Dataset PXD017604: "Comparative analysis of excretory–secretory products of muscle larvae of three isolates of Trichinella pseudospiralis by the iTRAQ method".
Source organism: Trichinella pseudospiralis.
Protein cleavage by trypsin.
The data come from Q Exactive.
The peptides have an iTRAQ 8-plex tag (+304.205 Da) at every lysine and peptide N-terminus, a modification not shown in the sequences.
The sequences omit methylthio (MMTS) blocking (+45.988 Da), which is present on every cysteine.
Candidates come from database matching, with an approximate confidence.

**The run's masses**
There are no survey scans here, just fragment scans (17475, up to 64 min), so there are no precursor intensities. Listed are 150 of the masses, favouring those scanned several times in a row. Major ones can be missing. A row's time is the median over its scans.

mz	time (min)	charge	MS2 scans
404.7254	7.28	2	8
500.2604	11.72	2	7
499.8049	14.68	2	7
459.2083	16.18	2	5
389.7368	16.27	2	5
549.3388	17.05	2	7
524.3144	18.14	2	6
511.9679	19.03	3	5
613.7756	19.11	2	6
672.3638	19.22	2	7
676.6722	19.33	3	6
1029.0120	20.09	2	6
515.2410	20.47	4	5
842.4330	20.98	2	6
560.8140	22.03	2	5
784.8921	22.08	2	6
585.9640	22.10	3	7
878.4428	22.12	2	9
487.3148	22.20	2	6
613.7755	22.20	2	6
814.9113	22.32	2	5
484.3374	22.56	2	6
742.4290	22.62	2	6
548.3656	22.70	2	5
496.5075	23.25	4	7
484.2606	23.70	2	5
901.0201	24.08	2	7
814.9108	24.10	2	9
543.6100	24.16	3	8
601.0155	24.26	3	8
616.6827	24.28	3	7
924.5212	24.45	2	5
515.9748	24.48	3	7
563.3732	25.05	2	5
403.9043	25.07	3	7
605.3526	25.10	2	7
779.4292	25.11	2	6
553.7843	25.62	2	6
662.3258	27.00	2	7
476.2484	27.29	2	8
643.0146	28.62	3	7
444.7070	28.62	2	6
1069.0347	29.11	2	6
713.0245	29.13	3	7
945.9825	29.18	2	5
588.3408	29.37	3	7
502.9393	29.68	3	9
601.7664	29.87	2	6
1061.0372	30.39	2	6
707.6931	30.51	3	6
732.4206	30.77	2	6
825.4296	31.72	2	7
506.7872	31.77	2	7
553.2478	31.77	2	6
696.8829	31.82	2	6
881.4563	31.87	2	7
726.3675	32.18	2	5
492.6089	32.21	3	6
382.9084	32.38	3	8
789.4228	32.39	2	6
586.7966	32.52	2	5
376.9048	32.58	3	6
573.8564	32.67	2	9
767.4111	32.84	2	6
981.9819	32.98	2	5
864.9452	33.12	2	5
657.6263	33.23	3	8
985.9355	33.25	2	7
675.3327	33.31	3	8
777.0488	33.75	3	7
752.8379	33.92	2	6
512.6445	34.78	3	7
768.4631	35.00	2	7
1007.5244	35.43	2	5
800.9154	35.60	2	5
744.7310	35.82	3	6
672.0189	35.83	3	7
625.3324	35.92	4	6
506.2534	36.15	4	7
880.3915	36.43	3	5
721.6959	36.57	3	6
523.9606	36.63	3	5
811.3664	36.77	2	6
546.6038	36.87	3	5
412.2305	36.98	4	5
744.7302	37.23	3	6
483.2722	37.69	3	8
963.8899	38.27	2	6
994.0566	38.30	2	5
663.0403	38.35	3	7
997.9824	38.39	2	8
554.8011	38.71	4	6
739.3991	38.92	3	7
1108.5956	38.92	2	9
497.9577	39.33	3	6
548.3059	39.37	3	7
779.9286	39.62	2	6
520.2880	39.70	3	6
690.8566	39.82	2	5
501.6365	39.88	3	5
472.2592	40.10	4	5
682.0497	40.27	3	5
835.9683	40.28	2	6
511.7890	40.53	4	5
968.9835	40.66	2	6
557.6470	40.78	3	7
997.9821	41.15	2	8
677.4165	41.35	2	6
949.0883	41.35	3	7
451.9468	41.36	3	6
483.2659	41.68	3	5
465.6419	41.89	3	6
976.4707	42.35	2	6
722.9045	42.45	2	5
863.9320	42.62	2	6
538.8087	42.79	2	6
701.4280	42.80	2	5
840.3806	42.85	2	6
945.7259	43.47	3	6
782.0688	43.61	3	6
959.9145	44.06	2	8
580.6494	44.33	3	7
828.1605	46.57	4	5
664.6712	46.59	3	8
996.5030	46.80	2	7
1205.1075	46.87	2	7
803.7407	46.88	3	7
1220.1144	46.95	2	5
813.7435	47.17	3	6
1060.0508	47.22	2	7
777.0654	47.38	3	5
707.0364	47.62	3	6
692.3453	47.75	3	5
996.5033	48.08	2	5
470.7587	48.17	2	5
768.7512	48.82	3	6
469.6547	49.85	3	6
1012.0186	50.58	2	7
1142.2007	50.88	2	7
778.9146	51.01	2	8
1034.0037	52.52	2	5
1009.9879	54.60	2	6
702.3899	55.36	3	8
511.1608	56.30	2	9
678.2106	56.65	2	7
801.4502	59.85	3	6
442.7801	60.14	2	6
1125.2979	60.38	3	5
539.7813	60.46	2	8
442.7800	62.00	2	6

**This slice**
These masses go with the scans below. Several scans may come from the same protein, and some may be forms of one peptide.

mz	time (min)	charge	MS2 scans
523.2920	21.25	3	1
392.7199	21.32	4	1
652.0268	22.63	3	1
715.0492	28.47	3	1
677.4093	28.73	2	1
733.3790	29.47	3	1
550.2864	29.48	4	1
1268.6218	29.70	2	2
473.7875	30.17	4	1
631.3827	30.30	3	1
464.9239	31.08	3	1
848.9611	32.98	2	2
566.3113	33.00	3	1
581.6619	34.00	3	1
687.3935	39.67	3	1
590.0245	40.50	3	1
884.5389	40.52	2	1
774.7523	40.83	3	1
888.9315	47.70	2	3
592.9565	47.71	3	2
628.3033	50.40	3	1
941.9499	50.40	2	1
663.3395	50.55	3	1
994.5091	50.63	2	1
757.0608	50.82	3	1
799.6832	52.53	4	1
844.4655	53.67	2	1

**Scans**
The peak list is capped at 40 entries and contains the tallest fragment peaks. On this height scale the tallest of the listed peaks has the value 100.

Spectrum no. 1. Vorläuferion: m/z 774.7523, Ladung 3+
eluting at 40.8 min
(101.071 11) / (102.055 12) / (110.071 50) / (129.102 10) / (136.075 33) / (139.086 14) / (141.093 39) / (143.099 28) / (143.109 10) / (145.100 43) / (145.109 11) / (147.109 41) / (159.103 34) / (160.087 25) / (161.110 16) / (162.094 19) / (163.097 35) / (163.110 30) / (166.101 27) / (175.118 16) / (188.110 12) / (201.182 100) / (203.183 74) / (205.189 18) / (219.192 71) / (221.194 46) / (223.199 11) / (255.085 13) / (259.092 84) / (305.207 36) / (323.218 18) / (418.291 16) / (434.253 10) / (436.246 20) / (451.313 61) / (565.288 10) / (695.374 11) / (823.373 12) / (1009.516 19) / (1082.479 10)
Peaks accounted for:
- y1, 451.313
- y3, 695.374
- b1, 436.246
- b2, 565.288
- b4, 823.373
- b6, 1082.479
- immonium Q, 101.071
- immonium E, 102.055
- intact tag, 305.207
Possible identities:
* MEEEMQKLEDK	highly likely

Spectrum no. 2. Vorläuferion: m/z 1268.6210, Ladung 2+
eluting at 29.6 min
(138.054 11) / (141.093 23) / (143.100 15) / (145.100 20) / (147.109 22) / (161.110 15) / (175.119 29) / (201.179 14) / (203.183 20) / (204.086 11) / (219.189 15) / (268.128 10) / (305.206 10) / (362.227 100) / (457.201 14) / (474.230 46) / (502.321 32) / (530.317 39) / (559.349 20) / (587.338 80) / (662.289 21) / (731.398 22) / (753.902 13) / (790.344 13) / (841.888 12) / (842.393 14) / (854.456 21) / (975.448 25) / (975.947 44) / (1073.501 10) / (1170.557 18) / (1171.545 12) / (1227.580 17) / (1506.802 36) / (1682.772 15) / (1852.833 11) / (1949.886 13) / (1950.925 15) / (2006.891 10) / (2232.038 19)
Peaks accounted for: -
Possible identities: no reliable match

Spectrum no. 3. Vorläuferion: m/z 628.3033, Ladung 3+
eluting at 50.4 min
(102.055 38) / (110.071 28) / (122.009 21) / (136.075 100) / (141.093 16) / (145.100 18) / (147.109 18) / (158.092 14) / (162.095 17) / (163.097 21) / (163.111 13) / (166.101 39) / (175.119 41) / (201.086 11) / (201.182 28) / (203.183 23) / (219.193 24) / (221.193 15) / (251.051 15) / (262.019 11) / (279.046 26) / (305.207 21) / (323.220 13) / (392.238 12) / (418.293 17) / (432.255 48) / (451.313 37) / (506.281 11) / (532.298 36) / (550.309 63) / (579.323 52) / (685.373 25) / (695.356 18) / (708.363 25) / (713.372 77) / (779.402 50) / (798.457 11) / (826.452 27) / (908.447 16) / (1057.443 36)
Peaks accounted for:
- y1, 175.119
- y4, 432.255
- y5, 579.323
- y6, 708.363
- y7, 779.402
- y8, 908.447
- y9, 1057.443
- b1, 392.238
- b3, 550.309
- b4, 713.372
- b5, 826.452
- y1-17, 158.092
- b3-18, 532.298
- b4-18, 695.356
- internal EA, 201.086
- internal CE-28, 251.051
- internal CE, 279.046
- immonium E, 102.055
- immonium Y, 136.075
Possible identities:
* SGTYICEAEFGSLR	almost certain

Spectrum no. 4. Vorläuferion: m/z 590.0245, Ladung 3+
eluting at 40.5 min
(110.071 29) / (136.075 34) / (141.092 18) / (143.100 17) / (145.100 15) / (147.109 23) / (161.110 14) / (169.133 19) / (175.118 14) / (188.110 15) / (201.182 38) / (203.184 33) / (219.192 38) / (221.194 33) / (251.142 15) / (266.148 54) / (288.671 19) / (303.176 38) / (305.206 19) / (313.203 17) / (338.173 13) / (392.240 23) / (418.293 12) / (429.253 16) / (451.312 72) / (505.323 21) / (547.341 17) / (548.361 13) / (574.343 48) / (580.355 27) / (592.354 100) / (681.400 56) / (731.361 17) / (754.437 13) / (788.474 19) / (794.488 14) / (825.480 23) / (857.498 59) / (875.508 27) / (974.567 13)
Peaks accounted for:
- y1, 451.312
- y2, 580.355
- y3, 681.400
- y4, 794.488
- b1, 392.240
- b2, 505.323
- b3, 592.354
- b5, 788.474
- b6, 875.508
- b7, 974.567
- b3-18, 574.343
- b6-18, 857.498
- intact tag, 305.206
Possible identities:
* SLSPVSVITEK	almost certain

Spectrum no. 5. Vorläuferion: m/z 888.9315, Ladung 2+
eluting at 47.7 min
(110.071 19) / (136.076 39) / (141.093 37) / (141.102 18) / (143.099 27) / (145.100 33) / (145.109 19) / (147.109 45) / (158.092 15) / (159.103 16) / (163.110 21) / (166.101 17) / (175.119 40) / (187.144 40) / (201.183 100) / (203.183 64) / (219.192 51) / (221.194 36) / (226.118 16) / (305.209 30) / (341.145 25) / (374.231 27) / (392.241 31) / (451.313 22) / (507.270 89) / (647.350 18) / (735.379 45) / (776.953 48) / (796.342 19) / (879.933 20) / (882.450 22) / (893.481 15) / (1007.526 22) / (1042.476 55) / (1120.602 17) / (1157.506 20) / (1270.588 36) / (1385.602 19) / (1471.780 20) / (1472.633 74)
Peaks accounted for:
- y1, 175.119
- y6, 647.350
- y7, 796.342
- y9, 1042.476
- y10, 1157.506
- y11, 1270.588
- y12, 1385.602
- b1, 392.241
- b2, 507.270
- b4, 735.379
- b5, 882.450
- y1-17, 158.092
- p-18^2, 879.933
Possible identities:
* SDIDFVCLSNTGR	almost certain

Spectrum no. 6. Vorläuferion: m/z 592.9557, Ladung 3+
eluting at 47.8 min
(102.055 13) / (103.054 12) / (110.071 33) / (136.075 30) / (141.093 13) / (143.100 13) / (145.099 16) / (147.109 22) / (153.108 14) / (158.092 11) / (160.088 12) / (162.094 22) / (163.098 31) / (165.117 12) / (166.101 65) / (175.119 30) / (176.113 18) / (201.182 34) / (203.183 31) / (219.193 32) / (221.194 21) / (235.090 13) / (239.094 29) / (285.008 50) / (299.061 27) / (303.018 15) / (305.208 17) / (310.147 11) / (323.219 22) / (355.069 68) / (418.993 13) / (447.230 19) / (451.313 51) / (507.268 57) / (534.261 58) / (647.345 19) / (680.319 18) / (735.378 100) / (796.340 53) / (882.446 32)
Same neutral mass as scan 5, in a different charge state and at about the same time. Shared peaks include scan 5's b2, b4, b5, y1, y6 and y7.
Peaks accounted for:
- y1, 175.119
- y4, 447.230
- y5, 534.261
- y6, 647.345
- y7, 796.340
- b2, 507.268
- b4, 735.378
- b5, 882.446
- y1-17, 158.092
Possible identities:
* SDIDFVCLSNTGR	almost certain

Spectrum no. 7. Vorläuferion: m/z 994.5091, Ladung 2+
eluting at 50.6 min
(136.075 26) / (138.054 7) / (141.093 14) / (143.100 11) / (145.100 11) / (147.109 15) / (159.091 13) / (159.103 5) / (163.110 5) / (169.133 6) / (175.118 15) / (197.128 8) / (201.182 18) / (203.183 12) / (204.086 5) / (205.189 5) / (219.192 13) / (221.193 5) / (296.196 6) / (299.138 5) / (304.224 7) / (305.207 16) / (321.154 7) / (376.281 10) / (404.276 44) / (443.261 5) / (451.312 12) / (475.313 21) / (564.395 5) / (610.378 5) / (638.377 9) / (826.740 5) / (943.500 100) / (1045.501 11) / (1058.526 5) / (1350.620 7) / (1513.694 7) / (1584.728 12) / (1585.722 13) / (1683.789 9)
Peaks accounted for:
- y1, 175.118
- y7, 943.500
- y8, 1058.526
- y10, 1350.620
- y11, 1513.694
- y12, 1584.728
- b1, 404.276
- b2, 475.313
- b3, 638.377
- b6, 1045.501
- y2-17, 321.154
- a1, 376.281
- a3, 610.378
- internal PV-28, 169.133
- internal PV, 197.128
- internal PVV, 296.196
- internal PVVF, 443.261
- immonium Y, 136.075
- y12 iso1, 1585.722
Possible identities:
* VAYYEDPVVFYYR	almost certain

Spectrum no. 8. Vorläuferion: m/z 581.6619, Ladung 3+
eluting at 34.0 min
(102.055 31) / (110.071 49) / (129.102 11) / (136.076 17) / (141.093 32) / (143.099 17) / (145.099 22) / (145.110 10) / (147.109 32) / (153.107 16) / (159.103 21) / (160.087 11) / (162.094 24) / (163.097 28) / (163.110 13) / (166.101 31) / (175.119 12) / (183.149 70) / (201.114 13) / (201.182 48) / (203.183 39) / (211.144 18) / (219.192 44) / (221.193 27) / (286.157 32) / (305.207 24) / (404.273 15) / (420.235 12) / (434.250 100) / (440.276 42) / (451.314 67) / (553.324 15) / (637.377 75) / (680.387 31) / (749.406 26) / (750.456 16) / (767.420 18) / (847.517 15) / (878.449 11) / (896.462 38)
Peaks accounted for:
- y1, 451.314
- y3, 637.377
- y4, 750.456
- y5, 847.517
- b1, 434.250
- b3, 680.387
- b4, 767.420
- b5, 896.462
- b4-18, 749.406
- b5-18, 878.449
- a2, 553.324
- immonium E, 102.055
Possible identities:
* EFVSEPIGEK	almost certain

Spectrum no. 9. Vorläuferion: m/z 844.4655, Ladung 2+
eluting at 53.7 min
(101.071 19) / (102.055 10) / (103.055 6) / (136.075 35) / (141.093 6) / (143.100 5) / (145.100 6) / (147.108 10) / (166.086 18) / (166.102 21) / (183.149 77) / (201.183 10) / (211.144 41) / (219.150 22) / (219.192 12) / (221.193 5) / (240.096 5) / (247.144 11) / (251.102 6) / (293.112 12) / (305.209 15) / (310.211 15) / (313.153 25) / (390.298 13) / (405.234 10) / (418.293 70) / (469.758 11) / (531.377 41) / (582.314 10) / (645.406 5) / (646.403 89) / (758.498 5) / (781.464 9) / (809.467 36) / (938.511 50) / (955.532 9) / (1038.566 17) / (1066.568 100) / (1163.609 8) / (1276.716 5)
Peaks accounted for:
- y1, 166.086
- y2, 313.153
- b1, 418.293
- b2, 531.377
- b3, 646.403
- b4, 809.467
- b5, 938.511
- b6, 1066.568
- b7, 1163.609
- b8, 1276.716
- a1, 390.298
- a6, 1038.566
- internal PI-28, 183.149
- internal PI, 211.144
- internal VF-28, 219.150
- internal VF, 247.144
- internal YE, 293.112
- internal PIV, 310.211
- immonium Q, 101.071
- immonium E, 102.055
- immonium Y, 136.075
- intact tag, 305.209
Possible identities:
* IIDYEQPIVFF	almost certain

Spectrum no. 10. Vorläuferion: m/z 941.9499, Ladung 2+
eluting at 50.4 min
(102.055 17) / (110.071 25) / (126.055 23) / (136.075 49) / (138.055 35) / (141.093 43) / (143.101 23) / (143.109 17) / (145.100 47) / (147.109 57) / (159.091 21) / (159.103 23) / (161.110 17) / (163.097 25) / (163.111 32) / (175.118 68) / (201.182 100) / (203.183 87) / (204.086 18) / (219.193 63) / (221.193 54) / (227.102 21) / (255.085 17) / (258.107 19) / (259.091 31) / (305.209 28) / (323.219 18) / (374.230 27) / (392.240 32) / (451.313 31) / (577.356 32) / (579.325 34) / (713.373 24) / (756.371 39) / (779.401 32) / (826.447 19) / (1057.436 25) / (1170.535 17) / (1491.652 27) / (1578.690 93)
The same neutral mass as scan 3, at another charge and at about the same time. Recurring here: that scan's b1, b4, b5, y1, y5, y7 and y9.
Peaks accounted for:
- y1, 175.118
- y5, 579.325
- y7, 779.401
- y9, 1057.436
- y10, 1170.535
- y13, 1491.652
- b1, 392.240
- b4, 713.373
- b5, 826.447
- immonium E, 102.055
- immonium Y, 136.075
- intact tag, 305.209
Possible identities:
* SGTYICEAEFGSLR	highly likely

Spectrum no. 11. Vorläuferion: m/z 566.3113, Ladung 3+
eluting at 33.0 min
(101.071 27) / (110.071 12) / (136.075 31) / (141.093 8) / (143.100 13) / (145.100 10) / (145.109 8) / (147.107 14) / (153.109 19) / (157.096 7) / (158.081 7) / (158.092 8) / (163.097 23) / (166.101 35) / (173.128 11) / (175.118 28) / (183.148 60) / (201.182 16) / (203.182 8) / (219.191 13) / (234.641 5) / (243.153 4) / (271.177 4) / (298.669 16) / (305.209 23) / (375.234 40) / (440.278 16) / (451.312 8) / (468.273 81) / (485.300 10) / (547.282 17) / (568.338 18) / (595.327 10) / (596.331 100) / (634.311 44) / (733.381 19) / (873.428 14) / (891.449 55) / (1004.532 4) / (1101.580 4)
Peaks accounted for:
- y1, 175.118
- y3, 375.234
- y5, 547.282
- y6, 634.311
- y7, 733.381
- y9, 891.449
- y10, 1004.532
- y11, 1101.580
- b1, 468.273
- b2, 596.331
- y1-17, 158.092
- y2-17, 271.177
- a1, 440.278
- a2, 568.338
- immonium Q, 101.071
- immonium Y, 136.075
- intact tag, 305.209
Possible identities:
* YQPIGTVSGDSIR	almost certain

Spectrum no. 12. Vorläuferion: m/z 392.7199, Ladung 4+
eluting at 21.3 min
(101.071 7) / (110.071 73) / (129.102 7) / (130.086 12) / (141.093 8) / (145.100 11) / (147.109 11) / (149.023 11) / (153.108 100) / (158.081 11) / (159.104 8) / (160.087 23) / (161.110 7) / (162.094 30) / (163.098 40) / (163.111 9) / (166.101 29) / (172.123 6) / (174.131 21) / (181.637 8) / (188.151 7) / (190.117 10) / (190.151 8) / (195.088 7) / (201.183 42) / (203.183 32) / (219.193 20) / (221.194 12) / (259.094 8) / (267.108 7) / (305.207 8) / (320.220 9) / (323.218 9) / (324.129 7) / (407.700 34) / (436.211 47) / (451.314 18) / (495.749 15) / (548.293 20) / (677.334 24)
Peaks accounted for:
- y1, 451.314
- b2, 548.293
- b3, 677.334
- b4^2, 407.700
- b5^2, 436.211
- internal EHG, 324.129
- immonium Q, 101.071
- immonium H, 110.071
Possible identities:
* QDEHGFVK	almost certain

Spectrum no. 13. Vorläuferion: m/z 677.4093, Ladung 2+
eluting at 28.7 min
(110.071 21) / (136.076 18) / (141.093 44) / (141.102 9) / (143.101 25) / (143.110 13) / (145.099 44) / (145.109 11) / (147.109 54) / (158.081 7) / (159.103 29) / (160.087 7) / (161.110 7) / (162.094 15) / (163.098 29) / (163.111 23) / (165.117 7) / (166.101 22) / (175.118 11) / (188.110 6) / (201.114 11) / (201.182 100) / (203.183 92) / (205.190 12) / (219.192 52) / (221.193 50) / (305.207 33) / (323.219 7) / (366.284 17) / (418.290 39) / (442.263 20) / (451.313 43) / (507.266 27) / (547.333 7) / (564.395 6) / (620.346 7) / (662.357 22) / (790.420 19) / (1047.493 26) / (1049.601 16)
Peaks accounted for: -
Possible identities: no peptide assigned

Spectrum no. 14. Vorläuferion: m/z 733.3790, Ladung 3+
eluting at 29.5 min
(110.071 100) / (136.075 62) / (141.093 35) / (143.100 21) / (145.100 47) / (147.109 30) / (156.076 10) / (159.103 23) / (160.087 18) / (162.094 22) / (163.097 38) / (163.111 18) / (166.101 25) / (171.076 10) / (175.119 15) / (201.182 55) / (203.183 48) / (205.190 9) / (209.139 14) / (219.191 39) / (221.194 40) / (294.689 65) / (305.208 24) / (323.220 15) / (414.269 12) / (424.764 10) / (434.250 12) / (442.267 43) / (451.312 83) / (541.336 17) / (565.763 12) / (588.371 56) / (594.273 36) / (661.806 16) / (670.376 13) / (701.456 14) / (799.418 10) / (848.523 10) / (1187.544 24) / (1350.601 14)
Peaks accounted for:
- y1, 451.312
- y2, 588.371
- y2^2, 294.689
- y3, 701.456
- y4, 848.523
- y4^2, 424.764
- b1, 442.267
- b2, 541.336
- b3, 670.376
- b4, 799.418
- b7^2, 565.763
- b8, 1187.544
- b8^2, 594.273
- b9, 1350.601
- a1, 414.269
- immonium H, 110.071
- immonium Y, 136.075
- intact tag, 305.208
Possible identities:
* HVEETDDGYFIHK	almost certain

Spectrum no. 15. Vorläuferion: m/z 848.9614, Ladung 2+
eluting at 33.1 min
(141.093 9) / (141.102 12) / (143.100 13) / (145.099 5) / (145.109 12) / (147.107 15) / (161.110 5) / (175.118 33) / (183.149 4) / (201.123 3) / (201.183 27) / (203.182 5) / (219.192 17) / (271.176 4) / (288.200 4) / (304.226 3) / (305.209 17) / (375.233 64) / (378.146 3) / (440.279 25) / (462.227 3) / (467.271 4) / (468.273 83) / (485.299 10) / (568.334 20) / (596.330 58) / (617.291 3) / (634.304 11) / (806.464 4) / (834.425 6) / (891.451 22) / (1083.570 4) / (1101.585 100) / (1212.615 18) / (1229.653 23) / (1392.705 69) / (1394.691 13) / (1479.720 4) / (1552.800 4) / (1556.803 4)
The same neutral mass as scan 11, at another charge and at about the same time. Recurring here: that scan's b1, b2, y1, y3, y6, y9 and y11.
Peaks accounted for:
- y1, 175.118
- y2, 288.200
- y3, 375.233
- y6, 634.304
- y8, 834.425
- y9, 891.451
- y11, 1101.585
- y12, 1229.653
- b1, 468.273
- b2, 596.330
- b4, 806.464
- y2-17, 271.176
- y6-17, 617.291
- y11-18, 1083.570
- y12-17, 1212.615
- b11-17, 1392.705
- a1, 440.279
- a2, 568.334
- internal TV, 201.123
- intact tag, 305.209
Possible identities:
* YQPIGTVSGDSIR	almost certain

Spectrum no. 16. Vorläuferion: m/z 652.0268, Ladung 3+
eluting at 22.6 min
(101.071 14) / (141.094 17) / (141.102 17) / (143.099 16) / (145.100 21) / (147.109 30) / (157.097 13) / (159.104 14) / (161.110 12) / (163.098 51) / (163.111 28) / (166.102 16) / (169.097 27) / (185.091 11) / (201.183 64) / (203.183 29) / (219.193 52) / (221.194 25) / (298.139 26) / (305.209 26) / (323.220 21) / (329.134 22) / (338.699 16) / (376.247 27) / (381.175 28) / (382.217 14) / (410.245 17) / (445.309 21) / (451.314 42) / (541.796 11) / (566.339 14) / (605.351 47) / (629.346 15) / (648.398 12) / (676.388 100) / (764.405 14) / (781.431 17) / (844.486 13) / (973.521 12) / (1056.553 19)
Peaks accounted for:
- y1, 451.314
- y2, 566.339
- y4, 781.431
- b1, 376.247
- b3, 605.351
- b4, 676.388
- b7, 973.521
- y4-17, 764.405
- y4-18^2, 382.217
- b8-18, 1056.553
- a4, 648.398
- internal PAE, 298.139
- immonium Q, 101.071
- intact tag, 305.209
Possible identities:
* ATQAPAETVQSDK	almost certain

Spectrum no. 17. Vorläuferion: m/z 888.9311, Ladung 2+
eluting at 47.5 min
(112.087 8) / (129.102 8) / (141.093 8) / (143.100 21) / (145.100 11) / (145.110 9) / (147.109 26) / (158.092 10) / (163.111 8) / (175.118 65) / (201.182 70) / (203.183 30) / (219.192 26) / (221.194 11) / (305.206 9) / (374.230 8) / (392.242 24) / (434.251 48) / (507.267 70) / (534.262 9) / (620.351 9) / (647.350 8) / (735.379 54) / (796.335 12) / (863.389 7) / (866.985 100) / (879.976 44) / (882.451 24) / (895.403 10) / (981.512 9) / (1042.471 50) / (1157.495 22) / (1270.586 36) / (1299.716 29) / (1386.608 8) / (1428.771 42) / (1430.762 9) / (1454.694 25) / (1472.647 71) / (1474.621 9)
Same precursor as scan 5 and at about the same time. Shared peaks include that scan's b4, b5, y1, y6, y7, y9, y10 and y11.
Peaks accounted for:
- y1, 175.118
- y5, 534.262
- y6, 647.350
- y7, 796.335
- y8, 895.403
- y9, 1042.471
- y10, 1157.495
- y11, 1270.586
- b1, 392.242
- b2, 507.267
- b3, 620.351
- b4, 735.379
- b5, 882.451
- b6, 981.512
- y1-17, 158.092
- immonium R-17, 112.087
Possible identities:
* SDIDFVCLSNTGR	almost certain

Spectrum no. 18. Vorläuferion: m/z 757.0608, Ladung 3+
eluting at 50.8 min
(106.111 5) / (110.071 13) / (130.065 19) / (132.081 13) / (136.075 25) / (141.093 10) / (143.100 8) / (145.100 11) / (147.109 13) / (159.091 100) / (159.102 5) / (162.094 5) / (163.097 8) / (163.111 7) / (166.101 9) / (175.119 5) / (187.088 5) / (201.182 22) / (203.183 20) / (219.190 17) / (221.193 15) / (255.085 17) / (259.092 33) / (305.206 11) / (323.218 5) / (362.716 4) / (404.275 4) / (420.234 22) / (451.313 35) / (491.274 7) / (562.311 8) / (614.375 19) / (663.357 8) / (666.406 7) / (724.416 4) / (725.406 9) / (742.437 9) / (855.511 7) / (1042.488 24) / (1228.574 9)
Peaks accounted for:
- y1, 451.313
- y2, 614.375
- y3, 742.437
- y4, 855.511
- b1, 420.234
- b2, 491.274
- b3, 562.311
- b4, 663.357
- b7, 1042.488
- b8, 1228.574
- y3-17, 725.406
- immonium Y, 136.075
- immonium W, 159.091
Possible identities:
* N[Deamidated]AATYTDWWIQYK	almost certain

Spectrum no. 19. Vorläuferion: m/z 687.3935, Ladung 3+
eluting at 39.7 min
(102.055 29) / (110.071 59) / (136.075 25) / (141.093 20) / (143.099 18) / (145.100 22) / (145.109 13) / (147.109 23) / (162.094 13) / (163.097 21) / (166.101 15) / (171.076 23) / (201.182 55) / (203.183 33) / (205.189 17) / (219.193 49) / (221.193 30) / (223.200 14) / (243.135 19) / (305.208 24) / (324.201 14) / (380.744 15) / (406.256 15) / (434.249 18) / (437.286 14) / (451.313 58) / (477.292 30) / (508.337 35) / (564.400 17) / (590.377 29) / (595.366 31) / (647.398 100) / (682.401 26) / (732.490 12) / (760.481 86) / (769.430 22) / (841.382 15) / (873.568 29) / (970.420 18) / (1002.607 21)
Peaks accounted for:
- y1, 451.313
- y2, 508.337
- y3, 595.366
- y4, 682.401
- y5, 769.430
- b1, 406.256
- b2, 477.292
- b3, 590.377
- b4, 647.398
- b5, 760.481
- b6, 873.568
- b7, 1002.607
- a5, 732.490
- immonium E, 102.055
- intact tag, 305.208
Possible identities:
* TAIGILETSTSSSGK	almost certain

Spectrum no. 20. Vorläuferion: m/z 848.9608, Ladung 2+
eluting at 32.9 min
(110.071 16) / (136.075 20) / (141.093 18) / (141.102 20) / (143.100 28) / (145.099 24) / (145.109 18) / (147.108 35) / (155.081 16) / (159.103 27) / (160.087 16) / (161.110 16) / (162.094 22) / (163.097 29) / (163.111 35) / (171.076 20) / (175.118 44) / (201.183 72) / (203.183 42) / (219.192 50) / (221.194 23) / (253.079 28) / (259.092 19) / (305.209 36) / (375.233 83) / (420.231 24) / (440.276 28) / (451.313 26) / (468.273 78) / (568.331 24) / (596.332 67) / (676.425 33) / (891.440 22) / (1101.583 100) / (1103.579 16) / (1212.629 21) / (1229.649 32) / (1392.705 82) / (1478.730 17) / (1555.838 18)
The same precursor as scan 15 and at about the same time. Recurring here: that scan's b1, b2, y1, y3, y9, y11 and y12.
Peaks accounted for:
- y1, 175.118
- y3, 375.233
- y9, 891.440
- y11, 1101.583
- y12, 1229.649
- b1, 468.273
- b2, 596.332
- a1, 440.276
- a2, 568.331
- immonium Y, 136.075
- intact tag, 305.209
Possible identities:
* YQPIGTVSGDSIR	highly likely

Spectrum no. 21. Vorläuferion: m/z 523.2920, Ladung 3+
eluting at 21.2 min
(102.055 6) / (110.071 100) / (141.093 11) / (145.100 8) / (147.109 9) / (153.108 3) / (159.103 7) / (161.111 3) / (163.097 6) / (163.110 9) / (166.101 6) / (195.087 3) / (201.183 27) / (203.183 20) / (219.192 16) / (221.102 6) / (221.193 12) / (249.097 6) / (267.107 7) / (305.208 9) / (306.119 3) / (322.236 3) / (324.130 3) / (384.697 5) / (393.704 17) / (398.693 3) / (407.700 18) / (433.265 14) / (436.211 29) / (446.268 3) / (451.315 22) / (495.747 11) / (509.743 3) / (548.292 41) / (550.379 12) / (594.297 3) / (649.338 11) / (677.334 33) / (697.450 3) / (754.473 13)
The same neutral mass as scan 12, in a different charge state and at about the same time. Recurring here: that scan's b2, b3, b4^2, b5^2 and y1.
Peaks accounted for:
- y1, 451.315
- y2, 550.379
- y3, 697.450
- y4, 754.473
- y5^2, 446.268
- b1, 433.265
- b2, 548.292
- b3, 677.334
- b4^2, 407.700
- b5^2, 436.211
- b6^2, 509.743
- b4-18^2, 398.693
- a3, 649.338
- internal HG, 195.087
- internal EH-18, 249.097
- internal EH, 267.107
- internal EHG-18, 306.119
- internal EHG, 324.130
- immonium E, 102.055
- immonium H, 110.071
- intact tag, 305.208
Possible identities:
* QDEHGFVK	almost certain

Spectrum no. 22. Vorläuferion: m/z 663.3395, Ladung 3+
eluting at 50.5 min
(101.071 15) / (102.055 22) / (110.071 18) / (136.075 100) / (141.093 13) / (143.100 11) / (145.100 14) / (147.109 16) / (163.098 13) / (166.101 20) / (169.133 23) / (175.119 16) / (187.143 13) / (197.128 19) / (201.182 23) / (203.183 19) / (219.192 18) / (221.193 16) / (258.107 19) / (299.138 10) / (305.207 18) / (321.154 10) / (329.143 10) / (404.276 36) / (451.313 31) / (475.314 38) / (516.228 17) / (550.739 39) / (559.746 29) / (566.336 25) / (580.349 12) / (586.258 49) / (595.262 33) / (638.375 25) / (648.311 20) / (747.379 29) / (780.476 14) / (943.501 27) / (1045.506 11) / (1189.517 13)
The same neutral mass as scan 7, at another charge and at about the same time. Recurring here: scan 7's b1, b2, b3, b6, y1 and y7.
Peaks accounted for:
- y1, 175.119
- y4, 648.311
- y5, 747.379
- y7, 943.501
- b1, 404.276
- b2, 475.314
- b3, 638.375
- b6, 1045.506
- y2-17, 321.154
- immonium E, 102.055
- immonium Y, 136.075
Possible identities:
* VAYYEDPVVFYYR	almost certain

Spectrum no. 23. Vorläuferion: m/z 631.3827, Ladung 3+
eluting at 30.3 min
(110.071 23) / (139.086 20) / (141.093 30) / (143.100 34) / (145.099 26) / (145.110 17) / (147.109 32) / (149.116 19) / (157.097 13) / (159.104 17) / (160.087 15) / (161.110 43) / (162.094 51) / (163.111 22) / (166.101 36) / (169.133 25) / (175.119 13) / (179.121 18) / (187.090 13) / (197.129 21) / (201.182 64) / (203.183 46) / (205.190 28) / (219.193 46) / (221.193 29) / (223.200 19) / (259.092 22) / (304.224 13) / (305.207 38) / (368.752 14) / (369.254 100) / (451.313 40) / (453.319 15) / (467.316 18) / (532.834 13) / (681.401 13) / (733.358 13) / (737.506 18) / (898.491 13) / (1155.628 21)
Peaks accounted for:
- y1, 451.313
- y3, 681.401
- y7, 1155.628
- b1, 737.506
- b1^2, 369.254
- b3^2, 467.316
- b4^2, 532.834
- intact tag, 305.207
Possible identities:
* KPVMFTEK	almost certain

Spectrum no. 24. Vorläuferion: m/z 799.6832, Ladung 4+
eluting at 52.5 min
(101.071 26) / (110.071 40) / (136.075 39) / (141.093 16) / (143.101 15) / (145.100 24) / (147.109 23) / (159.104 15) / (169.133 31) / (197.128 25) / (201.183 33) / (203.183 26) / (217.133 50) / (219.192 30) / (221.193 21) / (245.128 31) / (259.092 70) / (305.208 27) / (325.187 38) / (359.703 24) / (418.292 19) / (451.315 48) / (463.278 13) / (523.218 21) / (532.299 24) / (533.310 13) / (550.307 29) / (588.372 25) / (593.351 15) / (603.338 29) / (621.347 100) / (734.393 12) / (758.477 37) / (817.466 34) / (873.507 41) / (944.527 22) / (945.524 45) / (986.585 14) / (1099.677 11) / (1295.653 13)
Peaks accounted for:
- y1, 451.315
- y2, 588.372
- y4, 758.477
- y5, 873.507
- y6, 986.585
- y7, 1099.677
- b2, 463.278
- b3, 550.307
- b4, 621.347
- b6, 817.466
- b7, 945.524
- b3-18, 532.299
- b4-18, 603.338
- a4, 593.351
- internal PV-28, 169.133
- internal PV, 197.128
- internal PF-28, 217.133
- internal PF, 245.128
- internal PVQ, 325.187
- internal PFYD, 523.218
- immonium Q, 101.071
- immonium H, 110.071
- immonium Y, 136.075
Possible identities:
* SASAPVQPFYDSAEIQTLIN[Deamidated]GLHK	highly likely

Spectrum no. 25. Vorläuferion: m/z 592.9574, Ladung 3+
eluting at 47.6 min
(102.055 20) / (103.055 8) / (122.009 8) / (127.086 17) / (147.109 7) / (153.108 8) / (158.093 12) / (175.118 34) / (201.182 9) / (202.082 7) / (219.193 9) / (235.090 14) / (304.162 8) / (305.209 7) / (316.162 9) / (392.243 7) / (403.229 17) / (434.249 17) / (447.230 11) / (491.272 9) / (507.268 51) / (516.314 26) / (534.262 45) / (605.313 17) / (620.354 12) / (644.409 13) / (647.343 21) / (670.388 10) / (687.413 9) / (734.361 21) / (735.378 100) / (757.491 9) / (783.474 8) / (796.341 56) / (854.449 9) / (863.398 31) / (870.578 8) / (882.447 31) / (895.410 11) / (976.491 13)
The same neutral mass as scan 5, in a different charge state and at about the same time. The peaks in common include scan 5's b1, b2, b4, b5, y1, y6 and y7.
Peaks accounted for:
- y1, 175.118
- y4, 447.230
- y5, 534.262
- y6, 647.343
- y7, 796.341
- y8, 895.410
- b1, 392.243
- b2, 507.268
- b3, 620.354
- b4, 735.378
- b5, 882.447
- y1-17, 158.093
- y3-17, 316.162
- a5, 854.449
- internal SN, 202.082
Possible identities:
* SDIDFVCLSNTGR	almost certain

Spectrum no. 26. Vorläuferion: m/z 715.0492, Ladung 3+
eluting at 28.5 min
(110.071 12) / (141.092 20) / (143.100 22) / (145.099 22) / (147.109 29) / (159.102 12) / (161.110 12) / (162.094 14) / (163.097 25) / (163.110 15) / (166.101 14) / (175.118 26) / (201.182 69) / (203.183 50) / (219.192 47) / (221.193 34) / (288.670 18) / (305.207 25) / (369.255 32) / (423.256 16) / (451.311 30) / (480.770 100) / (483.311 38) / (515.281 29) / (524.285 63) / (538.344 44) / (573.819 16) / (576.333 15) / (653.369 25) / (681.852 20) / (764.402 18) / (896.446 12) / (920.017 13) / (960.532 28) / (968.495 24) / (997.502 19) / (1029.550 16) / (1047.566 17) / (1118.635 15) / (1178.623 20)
Peaks accounted for:
- y1, 451.311
- y2, 538.344
- y3, 653.369
- y5, 896.446
- y6, 997.502
- b2, 576.333
- b2^2, 288.670
- b5^2, 423.256
- b6, 960.532
- b6^2, 480.770
- b7, 1047.566
- b7^2, 524.285
- b8^2, 573.819
- b10^2, 681.852
- y4-17, 764.402
- b7-18, 1029.550
- b7-18^2, 515.281
- intact tag, 305.207
Possible identities:
* RDGVLDSVTDQDSK	almost certain

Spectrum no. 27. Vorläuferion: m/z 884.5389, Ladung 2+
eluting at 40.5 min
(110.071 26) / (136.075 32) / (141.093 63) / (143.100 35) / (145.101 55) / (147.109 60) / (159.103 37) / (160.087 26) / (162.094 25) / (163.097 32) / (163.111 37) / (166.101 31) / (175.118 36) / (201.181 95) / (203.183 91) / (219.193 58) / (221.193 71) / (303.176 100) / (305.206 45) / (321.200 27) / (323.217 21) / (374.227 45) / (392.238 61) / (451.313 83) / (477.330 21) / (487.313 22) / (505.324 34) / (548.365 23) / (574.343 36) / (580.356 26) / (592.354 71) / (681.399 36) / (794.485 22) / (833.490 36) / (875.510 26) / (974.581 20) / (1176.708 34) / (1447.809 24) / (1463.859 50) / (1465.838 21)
Same neutral mass as scan 4, in a different charge state and at about the same time. The peaks in common include that scan's b2, b3, b6, b7, y1, y2, y3 and y4.
Peaks accounted for:
- y1, 451.313
- y2, 580.356
- y3, 681.399
- y4, 794.485
- y8, 1176.708
- b1, 392.238
- b2, 505.324
- b3, 592.354
- b6, 875.510
- b7, 974.581
- b2-18, 487.313
- b3-18, 574.343
- a2, 477.330
Possible identities:
* SLSPVSVITEK	almost certain

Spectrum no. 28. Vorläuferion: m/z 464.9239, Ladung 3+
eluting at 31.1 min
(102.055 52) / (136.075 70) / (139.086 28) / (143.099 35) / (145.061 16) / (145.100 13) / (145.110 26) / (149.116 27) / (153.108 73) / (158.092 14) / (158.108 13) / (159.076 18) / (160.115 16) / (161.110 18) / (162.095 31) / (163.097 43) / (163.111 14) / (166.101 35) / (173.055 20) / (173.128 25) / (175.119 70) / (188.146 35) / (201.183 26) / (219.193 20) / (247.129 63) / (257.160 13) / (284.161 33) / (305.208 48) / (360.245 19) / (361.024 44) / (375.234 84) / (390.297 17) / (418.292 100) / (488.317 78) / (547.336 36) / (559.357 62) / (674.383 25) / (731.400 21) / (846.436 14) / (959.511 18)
Peaks accounted for:
- y1, 175.119
- y3, 375.234
- y6, 674.383
- y7, 731.400
- y8, 846.436
- y9, 959.511
- b2, 547.336
- y1-17, 158.092
- y2-17, 257.160
- immonium E, 102.055
Possible identities:
* EIDGGLETVR	highly likely

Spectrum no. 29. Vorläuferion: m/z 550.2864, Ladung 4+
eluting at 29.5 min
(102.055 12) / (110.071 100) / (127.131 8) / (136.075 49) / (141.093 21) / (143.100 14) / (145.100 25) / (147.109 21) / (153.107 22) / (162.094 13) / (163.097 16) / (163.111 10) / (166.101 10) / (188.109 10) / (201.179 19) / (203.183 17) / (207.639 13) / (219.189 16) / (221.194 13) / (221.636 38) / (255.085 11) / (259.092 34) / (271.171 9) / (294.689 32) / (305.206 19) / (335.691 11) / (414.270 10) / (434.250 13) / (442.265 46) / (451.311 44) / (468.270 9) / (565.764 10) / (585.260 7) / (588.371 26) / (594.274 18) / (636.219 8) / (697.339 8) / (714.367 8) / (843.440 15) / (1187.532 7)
The same neutral mass as scan 14, in a different charge state and at about the same time. Recurring here: that scan's b1, b7^2, b8, b8^2, y1, y2 and y2^2.
Peaks accounted for:
- y1, 451.311
- y2, 588.371
- y2^2, 294.689
- b1, 442.265
- b1^2, 221.636
- b2^2, 271.171
- b3^2, 335.691
- b7^2, 565.764
- b8, 1187.532
- b8^2, 594.274
- b8-18^2, 585.260
- a1, 414.270
- immonium E, 102.055
- immonium H, 110.071
- immonium Y, 136.075
Possible identities:
* HVEETDDGYFIHK	almost certain

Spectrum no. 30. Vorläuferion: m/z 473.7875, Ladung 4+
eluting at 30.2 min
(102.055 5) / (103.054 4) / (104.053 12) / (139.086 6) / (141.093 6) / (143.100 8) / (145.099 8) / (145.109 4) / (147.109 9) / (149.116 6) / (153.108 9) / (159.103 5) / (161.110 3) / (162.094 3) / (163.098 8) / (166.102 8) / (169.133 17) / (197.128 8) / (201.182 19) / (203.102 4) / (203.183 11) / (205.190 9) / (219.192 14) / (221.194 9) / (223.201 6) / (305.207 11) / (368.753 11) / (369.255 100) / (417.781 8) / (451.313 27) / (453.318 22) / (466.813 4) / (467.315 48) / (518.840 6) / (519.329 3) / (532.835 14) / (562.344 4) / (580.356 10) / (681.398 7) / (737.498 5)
Same neutral mass as scan 23, in a different charge state and at about the same time. The peaks in common include scan 23's b1, b1^2, b3^2, b4^2, y1 and y3.
Peaks accounted for:
- y1, 451.313
- y2, 580.356
- y3, 681.398
- b1, 737.498
- b1^2, 369.255
- b2^2, 417.781
- b3^2, 467.315
- b4^2, 532.835
- y2-18, 562.344
- internal PV-28, 169.133
- internal PV, 197.128
- immonium E, 102.055
- immonium M, 104.053
- intact tag, 305.207
Possible identities:
* KPVMFTEK	almost certain

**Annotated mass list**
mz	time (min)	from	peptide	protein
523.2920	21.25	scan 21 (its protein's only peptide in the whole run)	QDEHGFVK	Small heat shock protein (Q000T2) (rests on one peptide)
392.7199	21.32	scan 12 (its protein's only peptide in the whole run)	QDEHGFVK	Small heat shock protein (Q000T2) (rests on one peptide)
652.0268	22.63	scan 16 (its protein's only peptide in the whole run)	ATQAPAETVQSDK	MED6 (rests on one peptide)
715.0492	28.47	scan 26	RDGVLDSVTDQDSK	-
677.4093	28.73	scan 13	not assigned	-
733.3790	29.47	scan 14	HVEETDDGYFIHK	Tmprss15
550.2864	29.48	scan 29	HVEETDDGYFIHK	Tmprss15
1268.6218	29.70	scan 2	not assigned	-
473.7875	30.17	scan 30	KPVMFTEK	Tmprss15
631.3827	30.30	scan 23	KPVMFTEK	Tmprss15
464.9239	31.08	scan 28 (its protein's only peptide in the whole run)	EIDGGLETVR	Etfb (rests on one peptide)
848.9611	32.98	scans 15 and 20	YQPIGTVSGDSIR	Dnase2
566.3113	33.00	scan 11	YQPIGTVSGDSIR	Dnase2
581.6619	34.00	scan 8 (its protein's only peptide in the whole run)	EFVSEPIGEK	baf-1 (rests on one peptide)
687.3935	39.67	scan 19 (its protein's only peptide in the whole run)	TAIGILETSTSSSGK	beta-Spec (rests on one peptide)
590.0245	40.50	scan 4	SLSPVSVITEK	Tmprss15
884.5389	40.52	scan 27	SLSPVSVITEK	Tmprss15
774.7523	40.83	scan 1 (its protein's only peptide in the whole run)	MEEEMQKLEDK	unc-54 (rests on one peptide)
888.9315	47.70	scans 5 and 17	SDIDFVCLSNTGR	Dnase2
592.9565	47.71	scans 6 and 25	SDIDFVCLSNTGR	Dnase2
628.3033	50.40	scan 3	SGTYICEAEFGSLR	unc-52
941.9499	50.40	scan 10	SGTYICEAEFGSLR	unc-52
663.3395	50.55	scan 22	VAYYEDPVVFYYR	Plancitoxin-1 (A0A0V1K332)
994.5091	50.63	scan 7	VAYYEDPVVFYYR	Plancitoxin-1 (A0A0V1K332)
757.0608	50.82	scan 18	N[Deamidated]AATYTDWWIQYK	Plancitoxin-1 (A0A0V1K332)
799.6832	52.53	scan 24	SASAPVQPFYDSAEIQTLIN[Deamidated]GLHK	a variant or close relative of Dnase2
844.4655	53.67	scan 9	IIDYEQPIVFF	a variant or close relative of Dnase2

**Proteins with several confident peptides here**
- Scans 4, 14, 23, 27, 29 and 30: 3 peptides of Enteropeptidase (Tmprss15, A0A0V1FWX8). These scans cover residues 150-157, 415-427 and 536-546 of its 667 residues.
- Scans 5, 6, 9, 11, 15, 17, 20, 24 and 25: 4 peptides of Deoxyribonuclease-2-alpha (Dnase2, A0A0V0YII6) or of its close relatives.
- Scans 7, 18 and 22: 2 peptides of Plancitoxin-1 (T4C_10048, A0A0V1K332). These scans cover residues 40-52 and 183-195 of its 650 residues.